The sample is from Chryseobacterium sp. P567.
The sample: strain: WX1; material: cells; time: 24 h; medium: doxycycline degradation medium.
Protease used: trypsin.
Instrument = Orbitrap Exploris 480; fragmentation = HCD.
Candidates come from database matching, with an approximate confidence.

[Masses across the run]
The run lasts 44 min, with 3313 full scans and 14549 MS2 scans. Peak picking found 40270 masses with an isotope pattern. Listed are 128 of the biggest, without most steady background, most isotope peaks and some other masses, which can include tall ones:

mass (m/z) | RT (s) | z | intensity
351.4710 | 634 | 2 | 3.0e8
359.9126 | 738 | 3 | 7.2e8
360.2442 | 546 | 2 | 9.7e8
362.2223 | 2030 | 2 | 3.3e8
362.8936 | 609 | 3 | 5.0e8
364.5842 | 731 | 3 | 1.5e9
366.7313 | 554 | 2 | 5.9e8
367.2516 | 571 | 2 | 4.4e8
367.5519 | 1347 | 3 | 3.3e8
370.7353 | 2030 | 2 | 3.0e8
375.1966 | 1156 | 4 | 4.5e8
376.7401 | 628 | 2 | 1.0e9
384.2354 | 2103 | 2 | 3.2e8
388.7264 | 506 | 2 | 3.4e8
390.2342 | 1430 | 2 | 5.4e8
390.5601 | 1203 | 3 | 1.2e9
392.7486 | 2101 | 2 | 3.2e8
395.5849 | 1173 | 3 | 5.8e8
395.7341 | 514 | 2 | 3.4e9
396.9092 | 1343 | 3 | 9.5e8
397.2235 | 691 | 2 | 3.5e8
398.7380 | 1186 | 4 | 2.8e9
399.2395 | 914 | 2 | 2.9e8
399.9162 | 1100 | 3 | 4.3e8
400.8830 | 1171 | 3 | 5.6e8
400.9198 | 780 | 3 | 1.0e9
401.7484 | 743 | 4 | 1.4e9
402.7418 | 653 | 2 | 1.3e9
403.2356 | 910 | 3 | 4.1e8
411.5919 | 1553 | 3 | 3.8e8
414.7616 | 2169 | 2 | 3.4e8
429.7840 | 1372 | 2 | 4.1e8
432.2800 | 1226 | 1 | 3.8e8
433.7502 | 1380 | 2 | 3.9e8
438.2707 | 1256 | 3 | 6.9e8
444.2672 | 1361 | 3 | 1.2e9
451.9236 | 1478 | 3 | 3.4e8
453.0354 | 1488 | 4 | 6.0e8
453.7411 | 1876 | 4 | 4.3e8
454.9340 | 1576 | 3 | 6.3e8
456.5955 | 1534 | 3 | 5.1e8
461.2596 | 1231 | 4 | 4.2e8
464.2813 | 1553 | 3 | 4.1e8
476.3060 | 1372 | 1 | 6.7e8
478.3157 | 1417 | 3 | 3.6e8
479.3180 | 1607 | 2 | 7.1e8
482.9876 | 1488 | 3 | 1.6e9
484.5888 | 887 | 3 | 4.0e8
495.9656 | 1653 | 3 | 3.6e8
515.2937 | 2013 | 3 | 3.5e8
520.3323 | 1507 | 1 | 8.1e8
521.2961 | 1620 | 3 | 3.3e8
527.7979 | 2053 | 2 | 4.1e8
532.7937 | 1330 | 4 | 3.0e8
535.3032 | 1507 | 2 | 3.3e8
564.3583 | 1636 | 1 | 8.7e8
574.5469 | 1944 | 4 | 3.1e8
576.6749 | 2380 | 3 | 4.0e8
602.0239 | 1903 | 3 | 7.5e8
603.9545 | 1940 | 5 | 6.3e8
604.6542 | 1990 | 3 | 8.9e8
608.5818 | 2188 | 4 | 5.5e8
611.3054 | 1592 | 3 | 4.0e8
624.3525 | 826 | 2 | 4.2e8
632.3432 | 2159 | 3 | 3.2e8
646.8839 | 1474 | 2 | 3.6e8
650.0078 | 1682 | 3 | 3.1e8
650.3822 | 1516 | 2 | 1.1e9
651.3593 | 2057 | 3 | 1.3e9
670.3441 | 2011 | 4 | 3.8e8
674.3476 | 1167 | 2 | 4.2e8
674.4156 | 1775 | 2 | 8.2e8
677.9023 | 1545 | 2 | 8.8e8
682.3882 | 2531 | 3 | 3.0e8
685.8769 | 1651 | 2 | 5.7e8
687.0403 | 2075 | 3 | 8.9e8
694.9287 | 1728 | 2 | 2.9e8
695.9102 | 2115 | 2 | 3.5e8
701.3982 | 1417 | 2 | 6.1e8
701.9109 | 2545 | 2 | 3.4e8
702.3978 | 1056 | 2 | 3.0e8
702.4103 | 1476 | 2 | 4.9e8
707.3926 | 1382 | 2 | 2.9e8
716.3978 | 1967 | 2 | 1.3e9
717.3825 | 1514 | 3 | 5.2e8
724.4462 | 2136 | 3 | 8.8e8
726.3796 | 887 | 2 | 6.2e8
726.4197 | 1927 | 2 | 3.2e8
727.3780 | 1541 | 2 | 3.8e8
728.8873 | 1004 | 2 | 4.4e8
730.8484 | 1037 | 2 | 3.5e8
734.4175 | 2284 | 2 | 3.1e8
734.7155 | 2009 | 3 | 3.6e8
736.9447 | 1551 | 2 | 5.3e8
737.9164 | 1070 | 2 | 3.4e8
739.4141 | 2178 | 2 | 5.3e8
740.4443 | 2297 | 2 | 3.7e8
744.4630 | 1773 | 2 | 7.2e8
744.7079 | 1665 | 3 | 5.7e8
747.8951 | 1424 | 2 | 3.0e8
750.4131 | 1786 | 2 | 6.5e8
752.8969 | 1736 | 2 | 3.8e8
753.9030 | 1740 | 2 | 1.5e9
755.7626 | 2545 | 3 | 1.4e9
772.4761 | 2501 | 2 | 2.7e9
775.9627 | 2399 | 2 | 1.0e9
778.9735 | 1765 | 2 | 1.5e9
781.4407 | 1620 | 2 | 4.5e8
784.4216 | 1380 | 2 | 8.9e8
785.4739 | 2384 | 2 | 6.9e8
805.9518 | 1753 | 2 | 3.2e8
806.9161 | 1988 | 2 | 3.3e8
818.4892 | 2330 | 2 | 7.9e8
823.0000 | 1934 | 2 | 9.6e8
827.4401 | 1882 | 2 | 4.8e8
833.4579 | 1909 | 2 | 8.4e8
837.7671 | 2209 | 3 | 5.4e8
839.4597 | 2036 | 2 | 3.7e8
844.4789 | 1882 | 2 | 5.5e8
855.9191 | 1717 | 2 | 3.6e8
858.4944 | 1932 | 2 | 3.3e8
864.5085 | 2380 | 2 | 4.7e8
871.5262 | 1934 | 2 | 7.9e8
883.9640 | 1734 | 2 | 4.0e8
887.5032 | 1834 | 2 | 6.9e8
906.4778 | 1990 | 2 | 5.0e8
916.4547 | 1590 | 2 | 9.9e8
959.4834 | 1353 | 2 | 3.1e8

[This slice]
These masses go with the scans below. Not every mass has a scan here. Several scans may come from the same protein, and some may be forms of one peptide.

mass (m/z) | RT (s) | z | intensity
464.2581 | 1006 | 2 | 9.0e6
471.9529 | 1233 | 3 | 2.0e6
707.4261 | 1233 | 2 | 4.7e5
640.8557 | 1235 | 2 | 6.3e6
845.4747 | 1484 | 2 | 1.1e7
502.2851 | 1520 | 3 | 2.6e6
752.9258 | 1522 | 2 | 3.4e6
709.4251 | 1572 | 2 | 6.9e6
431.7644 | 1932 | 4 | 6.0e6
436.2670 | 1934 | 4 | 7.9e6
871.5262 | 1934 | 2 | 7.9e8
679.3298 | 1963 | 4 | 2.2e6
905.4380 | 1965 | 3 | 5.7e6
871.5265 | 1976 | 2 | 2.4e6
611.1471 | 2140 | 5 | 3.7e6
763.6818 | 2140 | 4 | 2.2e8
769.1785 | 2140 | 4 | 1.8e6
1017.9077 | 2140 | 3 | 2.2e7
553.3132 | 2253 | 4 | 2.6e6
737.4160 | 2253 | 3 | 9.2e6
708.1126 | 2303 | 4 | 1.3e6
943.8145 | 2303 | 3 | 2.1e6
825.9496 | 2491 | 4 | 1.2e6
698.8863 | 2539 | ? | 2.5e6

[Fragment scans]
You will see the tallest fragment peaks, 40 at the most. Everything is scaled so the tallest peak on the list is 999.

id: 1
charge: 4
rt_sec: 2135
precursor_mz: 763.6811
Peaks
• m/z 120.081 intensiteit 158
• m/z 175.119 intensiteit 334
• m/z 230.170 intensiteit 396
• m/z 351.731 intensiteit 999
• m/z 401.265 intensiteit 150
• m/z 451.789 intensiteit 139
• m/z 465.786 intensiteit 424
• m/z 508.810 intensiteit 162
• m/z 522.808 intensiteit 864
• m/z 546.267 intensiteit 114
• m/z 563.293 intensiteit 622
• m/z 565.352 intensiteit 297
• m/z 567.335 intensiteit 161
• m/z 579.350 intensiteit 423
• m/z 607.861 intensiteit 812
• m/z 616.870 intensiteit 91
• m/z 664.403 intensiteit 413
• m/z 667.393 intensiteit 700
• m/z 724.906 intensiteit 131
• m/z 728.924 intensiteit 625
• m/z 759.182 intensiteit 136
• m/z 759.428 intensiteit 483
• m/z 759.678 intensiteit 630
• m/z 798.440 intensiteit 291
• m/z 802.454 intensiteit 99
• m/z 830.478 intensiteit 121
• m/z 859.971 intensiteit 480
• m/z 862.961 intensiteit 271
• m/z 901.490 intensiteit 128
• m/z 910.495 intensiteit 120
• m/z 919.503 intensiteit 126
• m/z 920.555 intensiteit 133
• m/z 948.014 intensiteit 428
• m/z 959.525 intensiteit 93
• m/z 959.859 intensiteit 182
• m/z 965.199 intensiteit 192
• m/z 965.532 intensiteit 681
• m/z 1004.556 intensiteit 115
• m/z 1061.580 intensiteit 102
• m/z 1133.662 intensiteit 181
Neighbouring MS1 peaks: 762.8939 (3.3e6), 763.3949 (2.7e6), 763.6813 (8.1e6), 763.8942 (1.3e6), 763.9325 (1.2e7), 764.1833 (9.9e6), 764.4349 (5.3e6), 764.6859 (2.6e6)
Best candidate: [+229.1629]-K[+229.1629]DVENLGLEFDTVNVK[+229.1629]PGYAR 99%
From: Large ribosomal subunit protein bL9 (rplI, A0A411DL22, Chryseobacterium indologenes)
Explained peaks:
120.081 → imm. F
175.119 → y1
230.170 → tag ion
351.731 → b2^2+
401.265 → b3^2+
465.786 → b4^2+
522.808 → b5^2+
546.267 → y5-NH3
563.293 → y5
567.335 → y8^2+
579.350 → b6^2+
607.861 → b7^2+
616.870 → y9^2+
664.403 → b8^2+
667.393 → y10^2+
724.906 → y11^2+
728.924 → b9^2+
759.182 → prec-H2O^4+
759.428 → prec-NH3^4+
759.678 → prec-NH3^4+ isotope
798.440 → y12^2+
802.454 → b10^2+
830.478 → b16^3+
859.971 → b11^2+
862.961 → y13^2+
901.490 → b12-H2O^2+
910.495 → b12^2+
919.503 → y14^2+
920.555 → y6
948.014 → y15^2+
1004.556 → y16^2+
1061.580 → y17^2+
1133.662 → y8

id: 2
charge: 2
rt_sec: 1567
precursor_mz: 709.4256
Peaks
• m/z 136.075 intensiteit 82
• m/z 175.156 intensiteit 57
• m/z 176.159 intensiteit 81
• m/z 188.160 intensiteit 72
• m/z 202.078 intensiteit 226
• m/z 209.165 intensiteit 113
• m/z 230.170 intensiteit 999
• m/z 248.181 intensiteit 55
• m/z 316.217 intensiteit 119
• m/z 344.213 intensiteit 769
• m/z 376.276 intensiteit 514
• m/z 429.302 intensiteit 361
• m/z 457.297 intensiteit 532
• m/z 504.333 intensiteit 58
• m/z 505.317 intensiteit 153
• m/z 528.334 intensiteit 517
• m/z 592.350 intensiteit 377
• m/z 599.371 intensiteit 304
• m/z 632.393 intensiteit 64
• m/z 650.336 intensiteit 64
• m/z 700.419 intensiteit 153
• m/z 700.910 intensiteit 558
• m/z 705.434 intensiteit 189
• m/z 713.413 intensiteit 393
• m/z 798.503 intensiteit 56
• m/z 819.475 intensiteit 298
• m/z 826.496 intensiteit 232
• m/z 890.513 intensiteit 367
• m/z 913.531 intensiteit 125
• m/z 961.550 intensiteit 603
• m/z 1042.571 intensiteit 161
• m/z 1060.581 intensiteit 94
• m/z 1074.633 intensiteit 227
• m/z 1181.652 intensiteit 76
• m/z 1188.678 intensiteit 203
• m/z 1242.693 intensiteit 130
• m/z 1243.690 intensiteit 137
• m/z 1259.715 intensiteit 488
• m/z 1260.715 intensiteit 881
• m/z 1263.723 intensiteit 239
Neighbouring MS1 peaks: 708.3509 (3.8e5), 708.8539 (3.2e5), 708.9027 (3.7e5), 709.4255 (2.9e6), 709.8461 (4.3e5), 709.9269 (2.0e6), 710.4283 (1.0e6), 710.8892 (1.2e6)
Best candidate: [+229.1629]-NIAANLSEK[+229.1629] 99%
From: PepSY domain-containing protein (EU348_06485, A0A411DKF1, Chryseobacterium indologenes)
Explained peaks:
230.170 → tag ion
316.217 → a1
344.213 → b1
376.276 → y1
429.302 → a2
457.297 → b2
505.317 → y2
528.334 → b3
592.350 → y3
599.371 → b4
700.419 → prec-H2O^2+
700.910 → prec-NH3^2+
705.434 → y4
713.413 → b5
798.503 → a6
819.475 → y5
826.496 → b6
890.513 → y6
913.531 → b7
961.550 → y7
1042.571 → b8
1074.633 → y8

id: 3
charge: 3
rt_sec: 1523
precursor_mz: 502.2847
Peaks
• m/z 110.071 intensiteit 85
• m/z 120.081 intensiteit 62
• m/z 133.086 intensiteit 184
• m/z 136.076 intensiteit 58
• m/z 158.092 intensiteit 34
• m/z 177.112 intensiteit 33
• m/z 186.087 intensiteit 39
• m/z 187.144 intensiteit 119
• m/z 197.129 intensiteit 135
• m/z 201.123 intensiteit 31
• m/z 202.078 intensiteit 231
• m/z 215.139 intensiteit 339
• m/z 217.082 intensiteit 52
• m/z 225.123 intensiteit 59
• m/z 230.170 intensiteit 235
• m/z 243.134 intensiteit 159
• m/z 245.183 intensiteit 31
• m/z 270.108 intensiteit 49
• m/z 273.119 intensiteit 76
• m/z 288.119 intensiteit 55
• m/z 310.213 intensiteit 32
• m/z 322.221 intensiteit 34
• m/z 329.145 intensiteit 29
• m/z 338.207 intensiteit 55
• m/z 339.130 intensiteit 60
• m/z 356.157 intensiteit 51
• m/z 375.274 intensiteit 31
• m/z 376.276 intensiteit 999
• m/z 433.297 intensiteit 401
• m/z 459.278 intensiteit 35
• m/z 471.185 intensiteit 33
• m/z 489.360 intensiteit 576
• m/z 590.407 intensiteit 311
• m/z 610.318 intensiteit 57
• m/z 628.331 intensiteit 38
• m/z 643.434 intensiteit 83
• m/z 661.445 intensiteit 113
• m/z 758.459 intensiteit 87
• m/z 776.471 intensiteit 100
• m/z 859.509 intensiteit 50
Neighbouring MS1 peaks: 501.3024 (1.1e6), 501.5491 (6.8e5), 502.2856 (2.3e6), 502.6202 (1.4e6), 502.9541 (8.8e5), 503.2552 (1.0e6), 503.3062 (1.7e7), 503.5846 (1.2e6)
Best candidate: ELISNATDATLK[+229.1629] 99%
From: Chaperone protein HtpG (htpG, A0A411DU22, Chryseobacterium indologenes)
Explained peaks:
158.092 → int NA-CO
186.087 → int NA
201.123 → int IS
215.139 → a2
217.082 → int TD
225.123 → b2-H2O
230.170 → tag ion
243.134 → b2
245.183 → y2^2+
270.108 → int ATD-H2O
273.119 → int SNA
288.119 → int ATD
322.221 → y4-H2O^2+
338.207 → b3-H2O
376.276 → y1
489.360 → y2
590.407 → y3
610.318 → b6-H2O
628.331 → b6
643.434 → y4-H2O
661.445 → y4
758.459 → y5-H2O
776.471 → y5
859.509 → y6-H2O

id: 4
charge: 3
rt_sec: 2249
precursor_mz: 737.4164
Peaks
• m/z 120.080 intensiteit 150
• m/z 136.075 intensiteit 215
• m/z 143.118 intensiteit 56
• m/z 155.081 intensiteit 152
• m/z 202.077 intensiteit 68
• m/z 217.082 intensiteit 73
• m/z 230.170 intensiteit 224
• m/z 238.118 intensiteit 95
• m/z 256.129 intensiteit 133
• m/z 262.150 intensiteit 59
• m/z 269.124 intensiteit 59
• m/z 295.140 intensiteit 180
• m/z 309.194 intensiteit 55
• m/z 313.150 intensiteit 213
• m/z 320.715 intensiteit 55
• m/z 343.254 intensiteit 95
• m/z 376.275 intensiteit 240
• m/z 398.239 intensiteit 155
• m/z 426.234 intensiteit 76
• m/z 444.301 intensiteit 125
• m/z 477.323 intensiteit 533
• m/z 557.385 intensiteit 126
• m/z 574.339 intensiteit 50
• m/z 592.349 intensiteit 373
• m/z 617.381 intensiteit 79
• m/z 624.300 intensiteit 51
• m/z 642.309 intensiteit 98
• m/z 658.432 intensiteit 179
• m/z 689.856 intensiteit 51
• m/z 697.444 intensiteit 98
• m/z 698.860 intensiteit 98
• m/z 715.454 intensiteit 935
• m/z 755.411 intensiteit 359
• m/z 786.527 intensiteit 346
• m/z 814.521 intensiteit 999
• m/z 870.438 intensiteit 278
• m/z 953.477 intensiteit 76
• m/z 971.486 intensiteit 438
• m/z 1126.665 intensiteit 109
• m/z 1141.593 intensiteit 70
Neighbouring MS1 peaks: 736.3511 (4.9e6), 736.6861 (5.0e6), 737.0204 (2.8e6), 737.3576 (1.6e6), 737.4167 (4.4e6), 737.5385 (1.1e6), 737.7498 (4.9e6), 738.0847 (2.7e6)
Best candidate: [+229.1629]-LTLTGVPGTGITDYDTK[+229.1629] 99%
From: Uncharacterized protein (EU348_02320, A0A411DIA5, Chryseobacterium indologenes)
Explained peaks:
136.075 → imm. Y
155.081 → int PG
217.082 → int TD
230.170 → tag ion
238.118 → int PGT-H2O
256.129 → int PGT
313.150 → int PGTG
343.254 → b1
376.275 → y1
426.234 → int PGTGI
444.301 → b2
477.323 → y2
557.385 → b3
574.339 → y3-H2O
592.349 → y3
658.432 → b4
689.856 → y11-H2O^2+
697.444 → b5-H2O
698.860 → y11^2+
715.454 → b5
755.411 → y4
786.527 → a6
814.521 → b6
870.438 → y5
953.477 → y6-H2O
971.486 → y6
1126.665 → b10
1141.593 → y8

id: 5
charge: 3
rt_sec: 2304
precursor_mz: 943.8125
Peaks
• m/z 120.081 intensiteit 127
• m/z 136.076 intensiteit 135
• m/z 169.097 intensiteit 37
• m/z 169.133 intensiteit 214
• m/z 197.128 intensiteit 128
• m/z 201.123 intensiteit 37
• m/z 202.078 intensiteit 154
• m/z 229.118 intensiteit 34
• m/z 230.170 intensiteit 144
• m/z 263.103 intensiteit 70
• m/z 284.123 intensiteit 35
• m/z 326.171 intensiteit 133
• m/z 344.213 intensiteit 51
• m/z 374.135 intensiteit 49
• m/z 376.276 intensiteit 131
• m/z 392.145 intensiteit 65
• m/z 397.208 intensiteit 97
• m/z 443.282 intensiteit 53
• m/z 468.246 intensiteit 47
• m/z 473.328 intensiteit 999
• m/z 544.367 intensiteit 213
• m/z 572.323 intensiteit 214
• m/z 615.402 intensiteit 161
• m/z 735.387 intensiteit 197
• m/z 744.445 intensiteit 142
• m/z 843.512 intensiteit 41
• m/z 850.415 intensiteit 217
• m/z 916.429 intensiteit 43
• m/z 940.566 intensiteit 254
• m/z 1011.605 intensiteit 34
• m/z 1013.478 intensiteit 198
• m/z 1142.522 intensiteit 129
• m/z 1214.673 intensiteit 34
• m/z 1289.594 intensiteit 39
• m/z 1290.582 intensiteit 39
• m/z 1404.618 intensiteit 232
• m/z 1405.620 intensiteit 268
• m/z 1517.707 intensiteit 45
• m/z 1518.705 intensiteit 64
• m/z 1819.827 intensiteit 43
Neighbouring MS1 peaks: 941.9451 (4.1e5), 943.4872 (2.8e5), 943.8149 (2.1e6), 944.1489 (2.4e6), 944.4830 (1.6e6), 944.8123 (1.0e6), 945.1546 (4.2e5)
Best candidate: [+229.1629]-NVEYN[+0.9840]YEFDIVSDAPVEAAPK[+229.1629] 99%
From: Large ribosomal subunit protein bL9 (rplI, A0A411DL22, Chryseobacterium indologenes)
Explained peaks:
120.081 → imm. F
136.076 → imm. Y
169.097 → int AP
169.133 → int PV-CO
197.128 → int PV
201.123 → int VE-CO
229.118 → int VE
230.170 → tag ion
263.103 → int FD
284.123 → int DAP
326.171 → int PVE
344.213 → b1
374.135 → int EFD-H2O
376.276 → y1
392.145 → int EFD
397.208 → int APVE
443.282 → b2
468.246 → int PVEAA
473.328 → y2
544.367 → y3
572.323 → b3
615.402 → y4
735.387 → b4
744.445 → y5
843.512 → y6
850.415 → b5
940.566 → y7
1011.605 → y8
1013.478 → b6
1142.522 → b7
1289.594 → b8
1404.618 → b9
1405.620 → b9 isotope
1517.707 → b10
1518.705 → b10 isotope

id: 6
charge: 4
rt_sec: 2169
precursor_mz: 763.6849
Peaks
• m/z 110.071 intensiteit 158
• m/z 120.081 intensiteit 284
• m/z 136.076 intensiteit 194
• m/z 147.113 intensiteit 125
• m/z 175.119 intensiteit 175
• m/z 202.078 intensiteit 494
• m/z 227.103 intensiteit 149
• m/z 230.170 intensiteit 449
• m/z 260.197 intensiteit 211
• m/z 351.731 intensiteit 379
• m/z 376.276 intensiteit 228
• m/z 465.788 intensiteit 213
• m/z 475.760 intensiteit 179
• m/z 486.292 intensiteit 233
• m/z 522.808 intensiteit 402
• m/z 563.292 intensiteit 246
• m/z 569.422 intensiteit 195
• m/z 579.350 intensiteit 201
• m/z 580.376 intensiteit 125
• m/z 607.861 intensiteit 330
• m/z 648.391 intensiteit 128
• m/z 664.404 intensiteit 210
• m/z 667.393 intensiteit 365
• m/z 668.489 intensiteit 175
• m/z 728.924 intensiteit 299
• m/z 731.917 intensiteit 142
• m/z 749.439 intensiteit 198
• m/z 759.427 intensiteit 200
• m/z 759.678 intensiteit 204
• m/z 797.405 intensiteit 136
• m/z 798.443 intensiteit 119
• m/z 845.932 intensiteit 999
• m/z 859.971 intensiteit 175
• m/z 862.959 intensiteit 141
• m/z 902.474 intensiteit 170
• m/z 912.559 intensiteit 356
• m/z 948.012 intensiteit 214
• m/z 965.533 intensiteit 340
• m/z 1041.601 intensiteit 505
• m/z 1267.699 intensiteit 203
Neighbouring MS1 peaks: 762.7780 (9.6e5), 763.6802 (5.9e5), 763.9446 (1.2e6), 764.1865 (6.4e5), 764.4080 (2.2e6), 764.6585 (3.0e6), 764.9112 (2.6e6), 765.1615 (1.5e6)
Same precursor as scan 1. Recurring here: that scan's b9^2+, b11^2+, y1, y5, y10^2+, y12^2+, y13^2+ and y15^2+.
Best candidate: [+229.1629]-K[+229.1629]DVENLGLEFDTVNVK[+229.1629]PGYAR 99%
From: Large ribosomal subunit protein bL9 (rplI, A0A411DL22, Chryseobacterium indologenes)
Explained peaks:
120.081 → imm. F
136.076 → imm. Y
175.119 → y1
230.170 → tag ion
351.731 → b2^2+
465.788 → b4^2+
522.808 → b5^2+
563.292 → y5
579.350 → b6^2+
607.861 → b7^2+
664.404 → b8^2+
667.393 → y10^2+
728.924 → b9^2+
759.427 → prec-NH3^4+
759.678 → prec-NH3^4+ isotope
798.443 → y12^2+
859.971 → b11^2+
862.959 → y13^2+
912.559 → b4-H2O
948.012 → y15^2+

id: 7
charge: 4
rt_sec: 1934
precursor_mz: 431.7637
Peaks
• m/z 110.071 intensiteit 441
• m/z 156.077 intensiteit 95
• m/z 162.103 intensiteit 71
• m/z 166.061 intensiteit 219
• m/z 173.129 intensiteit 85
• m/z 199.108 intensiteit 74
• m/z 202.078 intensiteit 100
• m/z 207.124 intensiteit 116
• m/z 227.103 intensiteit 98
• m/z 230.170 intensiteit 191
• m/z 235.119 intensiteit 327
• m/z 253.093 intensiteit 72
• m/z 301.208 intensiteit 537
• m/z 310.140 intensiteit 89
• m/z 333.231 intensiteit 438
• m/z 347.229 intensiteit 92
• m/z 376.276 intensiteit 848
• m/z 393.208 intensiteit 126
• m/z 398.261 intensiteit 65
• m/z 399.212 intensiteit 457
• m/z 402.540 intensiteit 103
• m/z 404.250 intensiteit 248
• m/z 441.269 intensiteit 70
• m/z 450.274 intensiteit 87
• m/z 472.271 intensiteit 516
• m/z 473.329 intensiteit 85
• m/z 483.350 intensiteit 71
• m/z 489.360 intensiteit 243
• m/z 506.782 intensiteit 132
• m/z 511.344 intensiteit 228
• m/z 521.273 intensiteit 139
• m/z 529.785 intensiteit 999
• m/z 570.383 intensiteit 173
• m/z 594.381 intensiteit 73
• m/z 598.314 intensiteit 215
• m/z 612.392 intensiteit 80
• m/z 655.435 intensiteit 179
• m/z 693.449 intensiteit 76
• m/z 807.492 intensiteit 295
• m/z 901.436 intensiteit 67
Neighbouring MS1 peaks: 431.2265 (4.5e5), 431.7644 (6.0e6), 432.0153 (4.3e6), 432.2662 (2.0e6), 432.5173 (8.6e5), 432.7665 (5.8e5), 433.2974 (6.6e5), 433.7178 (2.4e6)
Best candidate: [+229.1629]-APLT[-18.0106]VNPETTIK[+229.1629] 30%; alternatively [+229.1629]-APLTVNPET[-18.0106]TIK[+229.1629] 20%; alternatively [+229.1629]-APLTVNPETT[-18.0106]IK[+229.1629] 20%
These differ only in where the modification sits.
From: CBS domain-containing protein (EU348_01205, A0A411DHM5, Chryseobacterium indologenes), if the peptide is right
Explained peaks (best match):
230.170 → tag ion
301.208 → b1
376.276 → y1
398.261 → b2
450.274 → y6-H2O^2+
483.350 → a3
489.360 → y2
511.344 → b3
594.381 → b4
693.449 → b5
807.492 → b6

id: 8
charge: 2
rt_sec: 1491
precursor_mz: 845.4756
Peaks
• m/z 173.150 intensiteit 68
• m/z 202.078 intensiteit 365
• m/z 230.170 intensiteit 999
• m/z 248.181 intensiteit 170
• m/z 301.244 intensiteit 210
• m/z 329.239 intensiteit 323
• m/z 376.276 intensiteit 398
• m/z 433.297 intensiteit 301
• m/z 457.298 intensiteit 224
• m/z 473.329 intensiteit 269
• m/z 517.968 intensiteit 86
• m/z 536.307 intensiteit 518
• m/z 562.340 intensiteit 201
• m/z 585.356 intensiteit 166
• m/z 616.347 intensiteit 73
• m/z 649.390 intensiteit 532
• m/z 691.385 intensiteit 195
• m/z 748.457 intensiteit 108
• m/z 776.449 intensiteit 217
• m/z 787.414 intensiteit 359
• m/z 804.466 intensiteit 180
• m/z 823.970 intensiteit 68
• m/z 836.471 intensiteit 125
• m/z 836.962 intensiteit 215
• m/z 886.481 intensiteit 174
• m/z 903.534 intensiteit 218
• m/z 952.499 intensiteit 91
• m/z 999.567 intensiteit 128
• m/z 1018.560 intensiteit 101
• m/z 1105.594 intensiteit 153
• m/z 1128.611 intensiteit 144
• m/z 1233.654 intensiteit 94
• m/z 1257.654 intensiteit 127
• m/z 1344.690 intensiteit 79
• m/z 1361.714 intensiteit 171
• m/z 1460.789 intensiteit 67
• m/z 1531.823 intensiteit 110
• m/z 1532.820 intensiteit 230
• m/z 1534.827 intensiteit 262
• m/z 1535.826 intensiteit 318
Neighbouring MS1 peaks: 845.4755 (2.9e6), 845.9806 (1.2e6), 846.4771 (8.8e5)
Best candidate: [+229.1629]-VQQSDVLEEGK[+229.1629] 99%
From: Thioredoxin family protein (EU348_07575, A0A411DKZ0, Chryseobacterium indologenes)
Explained peaks:
230.170 → tag ion
301.244 → a1
329.239 → b1
376.276 → y1
433.297 → y2
457.298 → b2
562.340 → y3
585.356 → b3
691.385 → y4
787.414 → b5
804.466 → y5
836.471 → prec-H2O^2+
836.962 → prec-NH3^2+
886.481 → b6
903.534 → y6
999.567 → b7
1018.560 → y7
1105.594 → y8
1128.611 → b8
1233.654 → y9
1257.654 → b9
1344.690 → y10-NH3
1361.714 → y10

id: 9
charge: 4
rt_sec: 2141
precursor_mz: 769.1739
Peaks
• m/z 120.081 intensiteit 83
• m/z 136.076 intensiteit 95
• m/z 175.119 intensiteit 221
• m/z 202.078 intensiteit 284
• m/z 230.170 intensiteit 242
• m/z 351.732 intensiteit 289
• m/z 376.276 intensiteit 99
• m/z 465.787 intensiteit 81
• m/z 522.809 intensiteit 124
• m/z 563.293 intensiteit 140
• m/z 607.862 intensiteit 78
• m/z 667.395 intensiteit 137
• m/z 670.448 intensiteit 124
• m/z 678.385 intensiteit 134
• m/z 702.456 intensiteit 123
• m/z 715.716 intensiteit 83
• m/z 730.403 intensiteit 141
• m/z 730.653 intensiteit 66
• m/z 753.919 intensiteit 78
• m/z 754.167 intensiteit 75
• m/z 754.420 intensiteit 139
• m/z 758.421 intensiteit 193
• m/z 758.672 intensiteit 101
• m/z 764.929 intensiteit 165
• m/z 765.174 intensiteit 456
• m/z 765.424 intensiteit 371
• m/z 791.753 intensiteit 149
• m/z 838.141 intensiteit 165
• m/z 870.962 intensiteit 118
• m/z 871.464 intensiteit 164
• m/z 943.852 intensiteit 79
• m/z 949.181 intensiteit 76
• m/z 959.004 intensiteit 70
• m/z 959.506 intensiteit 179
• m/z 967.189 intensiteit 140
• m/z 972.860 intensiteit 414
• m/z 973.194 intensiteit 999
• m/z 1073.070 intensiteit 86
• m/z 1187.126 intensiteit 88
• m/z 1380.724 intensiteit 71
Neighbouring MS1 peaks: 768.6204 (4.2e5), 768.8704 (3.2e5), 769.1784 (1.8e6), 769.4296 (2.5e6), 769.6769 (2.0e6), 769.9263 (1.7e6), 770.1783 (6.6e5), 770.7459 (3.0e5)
Best candidate: [+229.1629]-K[+229.1629]DVENLGLEFDTVNVK[+229.1629]PGYAR plus a sodium ion in place of a proton (+21.982 Da), site not determined 40%
From: Large ribosomal subunit protein bL9 (rplI, A0A411DL22, Chryseobacterium indologenes), if the peptide is right
Explained peaks:
120.081 → imm. F
136.076 → imm. Y
175.119 → y1
230.170 → tag ion
351.732 → b2^2+
465.787 → b4^2+
522.809 → b5^2+
563.293 → y5
607.862 → b7^2+
667.395 → y10^2+
670.448 → int VNVK[+229.1629]
702.456 → b2
764.929 → prec-NH3^4+
765.174 → prec-NH3^4+ isotope
765.424 → prec-NH3^4+ 2nd isotope
870.962 → b11^2+
871.464 → b11^2+ isotope
959.004 → y15^2+
967.189 → b20^3+

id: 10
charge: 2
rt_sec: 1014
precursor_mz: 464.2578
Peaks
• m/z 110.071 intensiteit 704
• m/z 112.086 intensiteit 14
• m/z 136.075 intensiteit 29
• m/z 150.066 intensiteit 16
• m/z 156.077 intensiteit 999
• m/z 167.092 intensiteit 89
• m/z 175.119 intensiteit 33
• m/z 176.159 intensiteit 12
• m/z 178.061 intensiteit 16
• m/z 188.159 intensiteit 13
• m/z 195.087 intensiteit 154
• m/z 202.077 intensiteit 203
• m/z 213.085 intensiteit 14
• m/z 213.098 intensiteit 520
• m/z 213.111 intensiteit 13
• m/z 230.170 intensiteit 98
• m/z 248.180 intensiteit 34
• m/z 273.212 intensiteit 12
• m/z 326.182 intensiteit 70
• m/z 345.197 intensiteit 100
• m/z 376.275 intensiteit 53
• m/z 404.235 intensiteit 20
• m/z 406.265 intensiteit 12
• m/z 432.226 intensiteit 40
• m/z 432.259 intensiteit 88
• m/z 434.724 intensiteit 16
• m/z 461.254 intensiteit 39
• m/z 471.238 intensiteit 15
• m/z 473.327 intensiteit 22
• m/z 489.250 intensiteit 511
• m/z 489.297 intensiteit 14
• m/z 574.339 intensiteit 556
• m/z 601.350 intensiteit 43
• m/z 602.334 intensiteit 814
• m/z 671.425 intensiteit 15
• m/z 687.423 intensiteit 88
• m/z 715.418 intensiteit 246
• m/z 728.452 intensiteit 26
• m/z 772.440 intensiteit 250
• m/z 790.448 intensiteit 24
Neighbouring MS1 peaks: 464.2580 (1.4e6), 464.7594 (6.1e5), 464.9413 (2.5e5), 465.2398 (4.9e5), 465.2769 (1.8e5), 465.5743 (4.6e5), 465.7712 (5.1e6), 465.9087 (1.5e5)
Best candidate: [+229.1629]-DSGIIGH 99%
From: Chaperone protein HtpG (htpG, A0A411DU22, Chryseobacterium indologenes)
Explained peaks:
110.071 → imm. H
156.077 → y1
195.087 → y2-H2O
213.098 → y2
230.170 → tag ion
326.182 → y3
345.197 → b1
404.235 → a2
432.226 → b2
461.254 → a3
471.238 → b3-H2O
489.250 → b3
574.339 → a4
602.334 → b4
687.423 → a5
715.418 → b5
772.440 → b6

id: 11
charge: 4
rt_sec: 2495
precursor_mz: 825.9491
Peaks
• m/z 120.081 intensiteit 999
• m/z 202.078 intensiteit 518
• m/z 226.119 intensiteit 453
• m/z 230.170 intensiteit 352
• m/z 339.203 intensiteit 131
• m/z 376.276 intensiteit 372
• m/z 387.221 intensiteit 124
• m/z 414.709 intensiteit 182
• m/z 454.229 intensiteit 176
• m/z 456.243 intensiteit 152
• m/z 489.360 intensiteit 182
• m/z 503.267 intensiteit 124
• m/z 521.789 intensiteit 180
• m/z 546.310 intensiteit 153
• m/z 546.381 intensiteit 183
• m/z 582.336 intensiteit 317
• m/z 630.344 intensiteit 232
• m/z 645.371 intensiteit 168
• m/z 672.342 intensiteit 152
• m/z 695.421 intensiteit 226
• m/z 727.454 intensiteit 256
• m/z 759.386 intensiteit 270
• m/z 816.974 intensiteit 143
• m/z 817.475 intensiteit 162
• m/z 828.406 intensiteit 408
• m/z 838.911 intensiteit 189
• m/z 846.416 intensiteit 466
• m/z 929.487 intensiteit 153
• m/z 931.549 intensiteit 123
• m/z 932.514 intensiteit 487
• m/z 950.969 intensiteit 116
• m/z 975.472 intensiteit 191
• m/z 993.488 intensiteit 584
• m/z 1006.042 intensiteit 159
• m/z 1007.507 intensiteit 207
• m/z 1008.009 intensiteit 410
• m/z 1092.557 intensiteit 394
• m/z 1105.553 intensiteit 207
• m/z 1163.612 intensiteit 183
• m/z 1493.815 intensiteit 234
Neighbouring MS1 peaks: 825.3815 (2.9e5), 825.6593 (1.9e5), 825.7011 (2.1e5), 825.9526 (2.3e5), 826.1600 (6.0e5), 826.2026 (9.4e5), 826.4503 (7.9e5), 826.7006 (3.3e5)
Best candidate: [+229.1629]-SAASVQSSLVMFPINEFGSEEQK[+229.1629]K[+229.1629] 60%
From: glutaryl-CoA dehydrogenase (ETF) (EG352_01720, A0AAD0YPS6, Chryseobacterium indologenes), if the peptide is right
Explained peaks:
120.081 → imm. F
230.170 → tag ion
376.276 → y1
387.221 → int SSLV
454.229 → int PINE
546.310 → b4
645.371 → b5
929.487 → b8-H2O
932.514 → y12^2+
1006.042 → y13^2+

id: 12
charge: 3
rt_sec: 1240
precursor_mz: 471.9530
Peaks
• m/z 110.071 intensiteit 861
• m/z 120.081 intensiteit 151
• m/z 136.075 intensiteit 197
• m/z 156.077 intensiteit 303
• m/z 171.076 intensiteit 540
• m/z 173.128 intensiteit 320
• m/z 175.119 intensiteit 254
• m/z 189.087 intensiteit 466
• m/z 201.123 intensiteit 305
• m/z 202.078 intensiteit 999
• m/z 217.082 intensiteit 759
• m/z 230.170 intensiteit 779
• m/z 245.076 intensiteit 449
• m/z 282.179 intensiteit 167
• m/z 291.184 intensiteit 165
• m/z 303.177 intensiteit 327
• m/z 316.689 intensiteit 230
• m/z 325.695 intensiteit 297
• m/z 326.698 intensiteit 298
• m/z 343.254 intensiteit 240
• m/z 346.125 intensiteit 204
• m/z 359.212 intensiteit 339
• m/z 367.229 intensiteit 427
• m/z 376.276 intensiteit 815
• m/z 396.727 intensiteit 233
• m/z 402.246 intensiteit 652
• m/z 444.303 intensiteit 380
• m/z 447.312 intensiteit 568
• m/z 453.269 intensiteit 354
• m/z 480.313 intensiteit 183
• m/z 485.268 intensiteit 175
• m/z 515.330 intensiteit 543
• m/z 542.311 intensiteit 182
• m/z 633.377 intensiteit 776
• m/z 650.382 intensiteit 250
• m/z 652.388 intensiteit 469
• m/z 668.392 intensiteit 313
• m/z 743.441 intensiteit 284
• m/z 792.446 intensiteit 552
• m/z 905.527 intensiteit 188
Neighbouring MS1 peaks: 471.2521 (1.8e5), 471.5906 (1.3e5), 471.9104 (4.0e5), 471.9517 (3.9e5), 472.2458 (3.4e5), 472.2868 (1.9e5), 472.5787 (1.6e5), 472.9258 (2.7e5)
Best candidate: [+229.1629]-HLTSIGEAK[+229.1629] 99%
From: Chaperone protein HtpG (htpG, A0A411DU22, Chryseobacterium indologenes)
Explained peaks:
110.071 → imm. H
230.170 → tag ion
282.179 → b3-H2O^2+
291.184 → b3^2+
325.695 → b4-H2O^2+
367.229 → b1
376.276 → y1
447.312 → y2
480.313 → b2
633.377 → y4
650.382 → b4-H2O
668.392 → b4

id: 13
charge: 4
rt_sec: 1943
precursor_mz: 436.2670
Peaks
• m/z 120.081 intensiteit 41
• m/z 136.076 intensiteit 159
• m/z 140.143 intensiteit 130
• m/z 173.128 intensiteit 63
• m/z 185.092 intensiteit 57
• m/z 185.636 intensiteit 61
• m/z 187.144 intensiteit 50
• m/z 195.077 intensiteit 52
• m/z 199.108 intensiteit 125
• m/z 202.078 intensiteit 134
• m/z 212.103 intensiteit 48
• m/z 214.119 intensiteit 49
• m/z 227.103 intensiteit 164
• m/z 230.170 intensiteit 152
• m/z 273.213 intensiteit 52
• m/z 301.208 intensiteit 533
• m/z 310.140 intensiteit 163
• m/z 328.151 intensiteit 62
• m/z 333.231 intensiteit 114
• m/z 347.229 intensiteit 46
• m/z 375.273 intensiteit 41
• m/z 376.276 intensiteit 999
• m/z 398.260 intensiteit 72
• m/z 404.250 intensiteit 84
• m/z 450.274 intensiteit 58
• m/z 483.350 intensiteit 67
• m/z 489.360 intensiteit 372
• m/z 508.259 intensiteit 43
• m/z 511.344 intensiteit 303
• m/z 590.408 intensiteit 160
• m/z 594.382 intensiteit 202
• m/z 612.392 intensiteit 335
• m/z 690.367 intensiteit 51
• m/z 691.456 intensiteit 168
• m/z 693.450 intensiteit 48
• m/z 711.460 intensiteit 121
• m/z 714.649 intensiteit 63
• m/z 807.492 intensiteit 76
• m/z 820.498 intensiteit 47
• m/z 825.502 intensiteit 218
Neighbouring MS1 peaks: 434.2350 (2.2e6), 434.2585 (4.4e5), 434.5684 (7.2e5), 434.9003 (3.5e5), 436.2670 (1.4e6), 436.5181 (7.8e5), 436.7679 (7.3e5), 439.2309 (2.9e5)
Best candidate: [+229.1629]-APLTVNPETTIK[+229.1629] 99%
From: CBS domain-containing protein (EU348_01205, A0A411DHM5, Chryseobacterium indologenes)
Explained peaks:
199.108 → int PE-CO
212.103 → int NP
214.119 → int VN
227.103 → int PE
230.170 → tag ion
273.213 → a1
301.208 → b1
310.140 → int PET-H2O
328.151 → int PET
376.276 → y1
398.260 → b2
450.274 → y6-H2O^2+
483.350 → a3
489.360 → y2
511.344 → b3
590.408 → y3
594.382 → b4-H2O
612.392 → b4
691.456 → y4
693.450 → b5-H2O
711.460 → b5
807.492 → b6-H2O
820.498 → y5
825.502 → b6

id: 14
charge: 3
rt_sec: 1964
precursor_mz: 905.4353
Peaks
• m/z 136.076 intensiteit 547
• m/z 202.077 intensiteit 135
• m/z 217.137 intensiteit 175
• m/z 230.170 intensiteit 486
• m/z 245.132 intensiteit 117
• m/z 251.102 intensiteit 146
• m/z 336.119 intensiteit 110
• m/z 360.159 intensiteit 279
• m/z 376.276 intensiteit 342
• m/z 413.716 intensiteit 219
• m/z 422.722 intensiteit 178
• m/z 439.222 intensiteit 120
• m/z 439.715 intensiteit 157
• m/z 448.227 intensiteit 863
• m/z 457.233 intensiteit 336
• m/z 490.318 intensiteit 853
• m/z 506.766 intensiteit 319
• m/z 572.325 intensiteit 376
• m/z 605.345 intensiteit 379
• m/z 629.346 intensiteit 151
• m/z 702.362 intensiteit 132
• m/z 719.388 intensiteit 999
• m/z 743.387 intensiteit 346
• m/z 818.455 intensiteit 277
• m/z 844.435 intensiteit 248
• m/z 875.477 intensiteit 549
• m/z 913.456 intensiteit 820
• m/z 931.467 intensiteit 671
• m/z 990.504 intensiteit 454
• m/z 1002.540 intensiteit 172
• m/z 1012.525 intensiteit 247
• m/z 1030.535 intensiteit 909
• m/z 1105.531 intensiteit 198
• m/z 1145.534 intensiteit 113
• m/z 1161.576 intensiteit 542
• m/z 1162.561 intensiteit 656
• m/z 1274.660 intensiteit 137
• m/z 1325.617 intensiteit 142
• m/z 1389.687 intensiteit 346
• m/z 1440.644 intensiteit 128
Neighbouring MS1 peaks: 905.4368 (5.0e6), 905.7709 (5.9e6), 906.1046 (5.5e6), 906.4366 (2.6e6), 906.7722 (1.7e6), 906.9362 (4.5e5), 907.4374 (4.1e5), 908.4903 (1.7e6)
Best candidate: [+229.1629]-LNDGNTSVMLDYGDN[+0.9840]GVNDNK[+229.1629] 99%
From: Uncharacterized protein (EU348_02320, A0A411DIA5, Chryseobacterium indologenes)
Explained peaks:
136.076 → imm. Y
217.137 → int ML-CO
230.170 → tag ion
245.132 → int ML
336.119 → int DYG
360.159 → int MLD
376.276 → y1
490.318 → y2
572.325 → b3
605.345 → y3
629.346 → b4
702.362 → y4-NH3
719.388 → y4
743.387 → b5
818.455 → y5
844.435 → b6
875.477 → y6
913.456 → b7-H2O
931.467 → b7
990.504 → y7
1002.540 → a8
1012.525 → b8-H2O
1030.535 → b8
1105.531 → y8
1145.534 → y9-NH3
1161.576 → b9
1162.561 → y9
1274.660 → b10
1325.617 → y10
1389.687 → b11
1440.644 → y11

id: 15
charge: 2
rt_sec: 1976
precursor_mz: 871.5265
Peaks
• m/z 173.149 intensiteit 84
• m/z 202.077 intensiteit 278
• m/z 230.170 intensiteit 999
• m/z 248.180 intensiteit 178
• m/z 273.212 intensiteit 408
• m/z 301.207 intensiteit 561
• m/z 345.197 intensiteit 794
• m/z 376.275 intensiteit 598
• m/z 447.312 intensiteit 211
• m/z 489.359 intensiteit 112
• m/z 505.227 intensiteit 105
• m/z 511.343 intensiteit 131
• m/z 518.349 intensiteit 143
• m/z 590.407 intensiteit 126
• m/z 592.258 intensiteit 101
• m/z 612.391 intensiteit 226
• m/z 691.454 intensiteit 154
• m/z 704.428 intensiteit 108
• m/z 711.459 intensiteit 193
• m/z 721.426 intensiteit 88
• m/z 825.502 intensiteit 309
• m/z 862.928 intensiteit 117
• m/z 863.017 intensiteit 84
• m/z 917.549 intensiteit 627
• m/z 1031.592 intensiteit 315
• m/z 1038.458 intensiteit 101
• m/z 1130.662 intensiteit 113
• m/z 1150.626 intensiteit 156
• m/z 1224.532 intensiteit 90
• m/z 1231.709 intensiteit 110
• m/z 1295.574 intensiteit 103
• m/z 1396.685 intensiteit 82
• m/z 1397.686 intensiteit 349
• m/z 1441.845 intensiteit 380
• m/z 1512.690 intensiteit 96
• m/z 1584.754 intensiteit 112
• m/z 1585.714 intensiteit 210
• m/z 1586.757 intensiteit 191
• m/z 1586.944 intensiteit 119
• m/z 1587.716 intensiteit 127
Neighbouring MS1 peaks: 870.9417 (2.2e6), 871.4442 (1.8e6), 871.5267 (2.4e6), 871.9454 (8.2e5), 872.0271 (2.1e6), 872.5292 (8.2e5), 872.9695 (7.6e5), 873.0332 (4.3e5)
Same neutral mass as scan 13, at another charge. Shared peaks include scan 13's b3, b4, b5, b6, y1, y2, y3 and y4.
Best candidate: [+229.1629]-APLTVNPETTIK[+229.1629] 99%
From: CBS domain-containing protein (EU348_01205, A0A411DHM5, Chryseobacterium indologenes)
Explained peaks:
230.170 → tag ion
273.212 → a1
301.207 → b1
376.275 → y1
489.359 → y2
511.343 → b3
590.407 → y3
612.391 → b4
691.454 → y4
711.459 → b5
721.426 → y11^2+
825.502 → b6
863.017 → prec-NH3^2+
917.549 → y6
1031.592 → y7
1130.662 → y8
1231.709 → y9
1441.845 → y11

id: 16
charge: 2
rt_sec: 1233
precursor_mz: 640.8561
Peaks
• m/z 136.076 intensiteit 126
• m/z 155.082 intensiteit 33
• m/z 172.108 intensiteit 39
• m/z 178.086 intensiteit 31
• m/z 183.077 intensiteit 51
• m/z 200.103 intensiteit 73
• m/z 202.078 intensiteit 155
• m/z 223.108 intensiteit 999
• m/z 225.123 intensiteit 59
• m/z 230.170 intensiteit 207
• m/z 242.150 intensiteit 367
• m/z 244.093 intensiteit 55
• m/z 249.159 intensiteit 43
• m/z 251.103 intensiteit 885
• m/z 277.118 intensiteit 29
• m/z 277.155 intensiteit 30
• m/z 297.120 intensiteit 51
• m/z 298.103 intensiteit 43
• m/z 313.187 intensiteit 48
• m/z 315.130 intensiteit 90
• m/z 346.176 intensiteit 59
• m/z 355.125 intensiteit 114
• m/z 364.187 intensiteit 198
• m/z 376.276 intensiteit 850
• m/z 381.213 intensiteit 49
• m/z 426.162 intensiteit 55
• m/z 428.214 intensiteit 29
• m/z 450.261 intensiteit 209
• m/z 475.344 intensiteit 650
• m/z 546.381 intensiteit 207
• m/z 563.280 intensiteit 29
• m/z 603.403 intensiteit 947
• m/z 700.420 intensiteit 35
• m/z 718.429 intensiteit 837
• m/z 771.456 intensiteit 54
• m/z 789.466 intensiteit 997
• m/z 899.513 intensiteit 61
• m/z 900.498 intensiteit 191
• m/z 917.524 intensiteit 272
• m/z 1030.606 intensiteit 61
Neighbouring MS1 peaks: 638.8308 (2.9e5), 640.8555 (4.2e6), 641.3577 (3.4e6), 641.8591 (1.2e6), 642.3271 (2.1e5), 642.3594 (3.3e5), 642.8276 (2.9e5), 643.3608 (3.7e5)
Best candidate: SYLQADGAVK[+229.1629] 99%
From: Chaperone protein HtpG (htpG, A0A411DU22, Chryseobacterium indologenes)
Explained peaks:
136.076 → imm. Y
172.108 → int QA-CO
200.103 → int QA
223.108 → a2
230.170 → tag ion
242.150 → int LQ
244.093 → int ADG
249.159 → int YL-CO
251.103 → b2
277.155 → int YL
313.187 → int LQA
315.130 → int QAD
346.176 → b3-H2O
364.187 → b3
376.276 → y1
428.214 → int LQAD
450.261 → y7-H2O^2+
475.344 → y2
546.381 → y3
563.280 → b5
603.403 → y4
700.420 → y5-H2O
718.429 → y5
771.456 → y6-H2O
789.466 → y6
899.513 → y7-H2O
900.498 → y7-NH3
917.524 → y7
1030.606 → y8

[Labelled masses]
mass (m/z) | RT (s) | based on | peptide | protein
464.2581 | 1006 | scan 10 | [+229.1629]-DSGIIGH | htpG
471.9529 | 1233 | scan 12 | [+229.1629]-HLTSIGEAK[+229.1629] | htpG
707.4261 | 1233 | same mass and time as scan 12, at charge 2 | [+229.1629]-HLTSIGEAK[+229.1629] | htpG
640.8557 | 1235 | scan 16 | SYLQADGAVK[+229.1629] | htpG
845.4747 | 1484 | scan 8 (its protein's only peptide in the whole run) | [+229.1629]-VQQSDVLEEGK[+229.1629] | Thioredoxin family protein (A0A411DKZ0) (rests on one peptide)
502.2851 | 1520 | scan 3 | ELISNATDATLK[+229.1629] | htpG
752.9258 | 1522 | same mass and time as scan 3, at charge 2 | ELISNATDATLK[+229.1629] | htpG
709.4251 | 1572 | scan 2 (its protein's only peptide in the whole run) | [+229.1629]-NIAANLSEK[+229.1629] | PepSY domain-containing protein (A0A411DKF1) (rests on one peptide)
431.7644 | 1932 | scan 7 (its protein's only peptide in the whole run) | [+229.1629]-APLT[-18.0106]VNPETTIK[+229.1629] (only a guess) | CBS domain-containing protein (A0A411DHM5), if the peptide is right (rests on one peptide)
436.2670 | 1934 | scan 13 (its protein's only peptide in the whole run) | [+229.1629]-APLTVNPETTIK[+229.1629] | CBS domain-containing protein (A0A411DHM5) (rests on one peptide)
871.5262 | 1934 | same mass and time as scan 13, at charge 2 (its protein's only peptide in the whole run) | [+229.1629]-APLTVNPETTIK[+229.1629] | CBS domain-containing protein (A0A411DHM5) (rests on one peptide)
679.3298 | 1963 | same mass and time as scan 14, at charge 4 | [+229.1629]-LNDGNTSVMLDYGDN[+0.9840]GVNDNK[+229.1629] | Uncharacterized protein (A0A411DIA5)
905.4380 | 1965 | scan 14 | [+229.1629]-LNDGNTSVMLDYGDN[+0.9840]GVNDNK[+229.1629] | Uncharacterized protein (A0A411DIA5)
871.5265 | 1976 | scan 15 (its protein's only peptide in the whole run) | [+229.1629]-APLTVNPETTIK[+229.1629] | CBS domain-containing protein (A0A411DHM5) (rests on one peptide)
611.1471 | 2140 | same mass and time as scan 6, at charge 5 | [+229.1629]-K[+229.1629]DVENLGLEFDTVNVK[+229.1629]PGYAR | rplI
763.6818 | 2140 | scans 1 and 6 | [+229.1629]-K[+229.1629]DVENLGLEFDTVNVK[+229.1629]PGYAR | rplI
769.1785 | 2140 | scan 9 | [+229.1629]-K[+229.1629]DVENLGLEFDTVNVK[+229.1629]PGYAR and a sodium ion in place of a proton (+21.982 Da), position not fixed by the fragments (only a guess) | rplI, if the peptide is right
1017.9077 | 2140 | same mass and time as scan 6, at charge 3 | [+229.1629]-K[+229.1629]DVENLGLEFDTVNVK[+229.1629]PGYAR | rplI
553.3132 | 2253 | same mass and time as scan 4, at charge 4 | [+229.1629]-LTLTGVPGTGITDYDTK[+229.1629] | Uncharacterized protein (A0A411DIA5)
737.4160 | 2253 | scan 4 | [+229.1629]-LTLTGVPGTGITDYDTK[+229.1629] | Uncharacterized protein (A0A411DIA5)
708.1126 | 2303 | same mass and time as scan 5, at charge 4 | [+229.1629]-NVEYN[+0.9840]YEFDIVSDAPVEAAPK[+229.1629] | rplI
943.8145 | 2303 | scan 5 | [+229.1629]-NVEYN[+0.9840]YEFDIVSDAPVEAAPK[+229.1629] | rplI
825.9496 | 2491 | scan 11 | [+229.1629]-SAASVQSSLVMFPINEFGSEEQK[+229.1629]K[+229.1629] (uncertain) | glutaryl-CoA dehydrogenase (ETF) (A0AAD0YPS6), if the peptide is right
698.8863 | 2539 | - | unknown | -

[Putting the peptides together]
- Scans 1, 5 and 6: 2 peptides of Large ribosomal subunit protein bL9 (rplI, A0A411DL22, Chryseobacterium indologenes). These scans cover residues 7-27 and 136-156 of its 165 residues. Scan 9 may belong here too.
- Scans 3, 10, 12 and 16: 4 peptides of Chaperone protein HtpG (htpG, A0A411DU22, Chryseobacterium indologenes). These scans cover residues 31-42, 45-53, 111-117 and 340-349 of its 630 residues.
- Scans 4 and 14: 2 peptides of Uncharacterized protein (EU348_02320, A0A411DIA5, Chryseobacterium indologenes). These scans cover residues 87-103 and 120-140 of its 222 residues.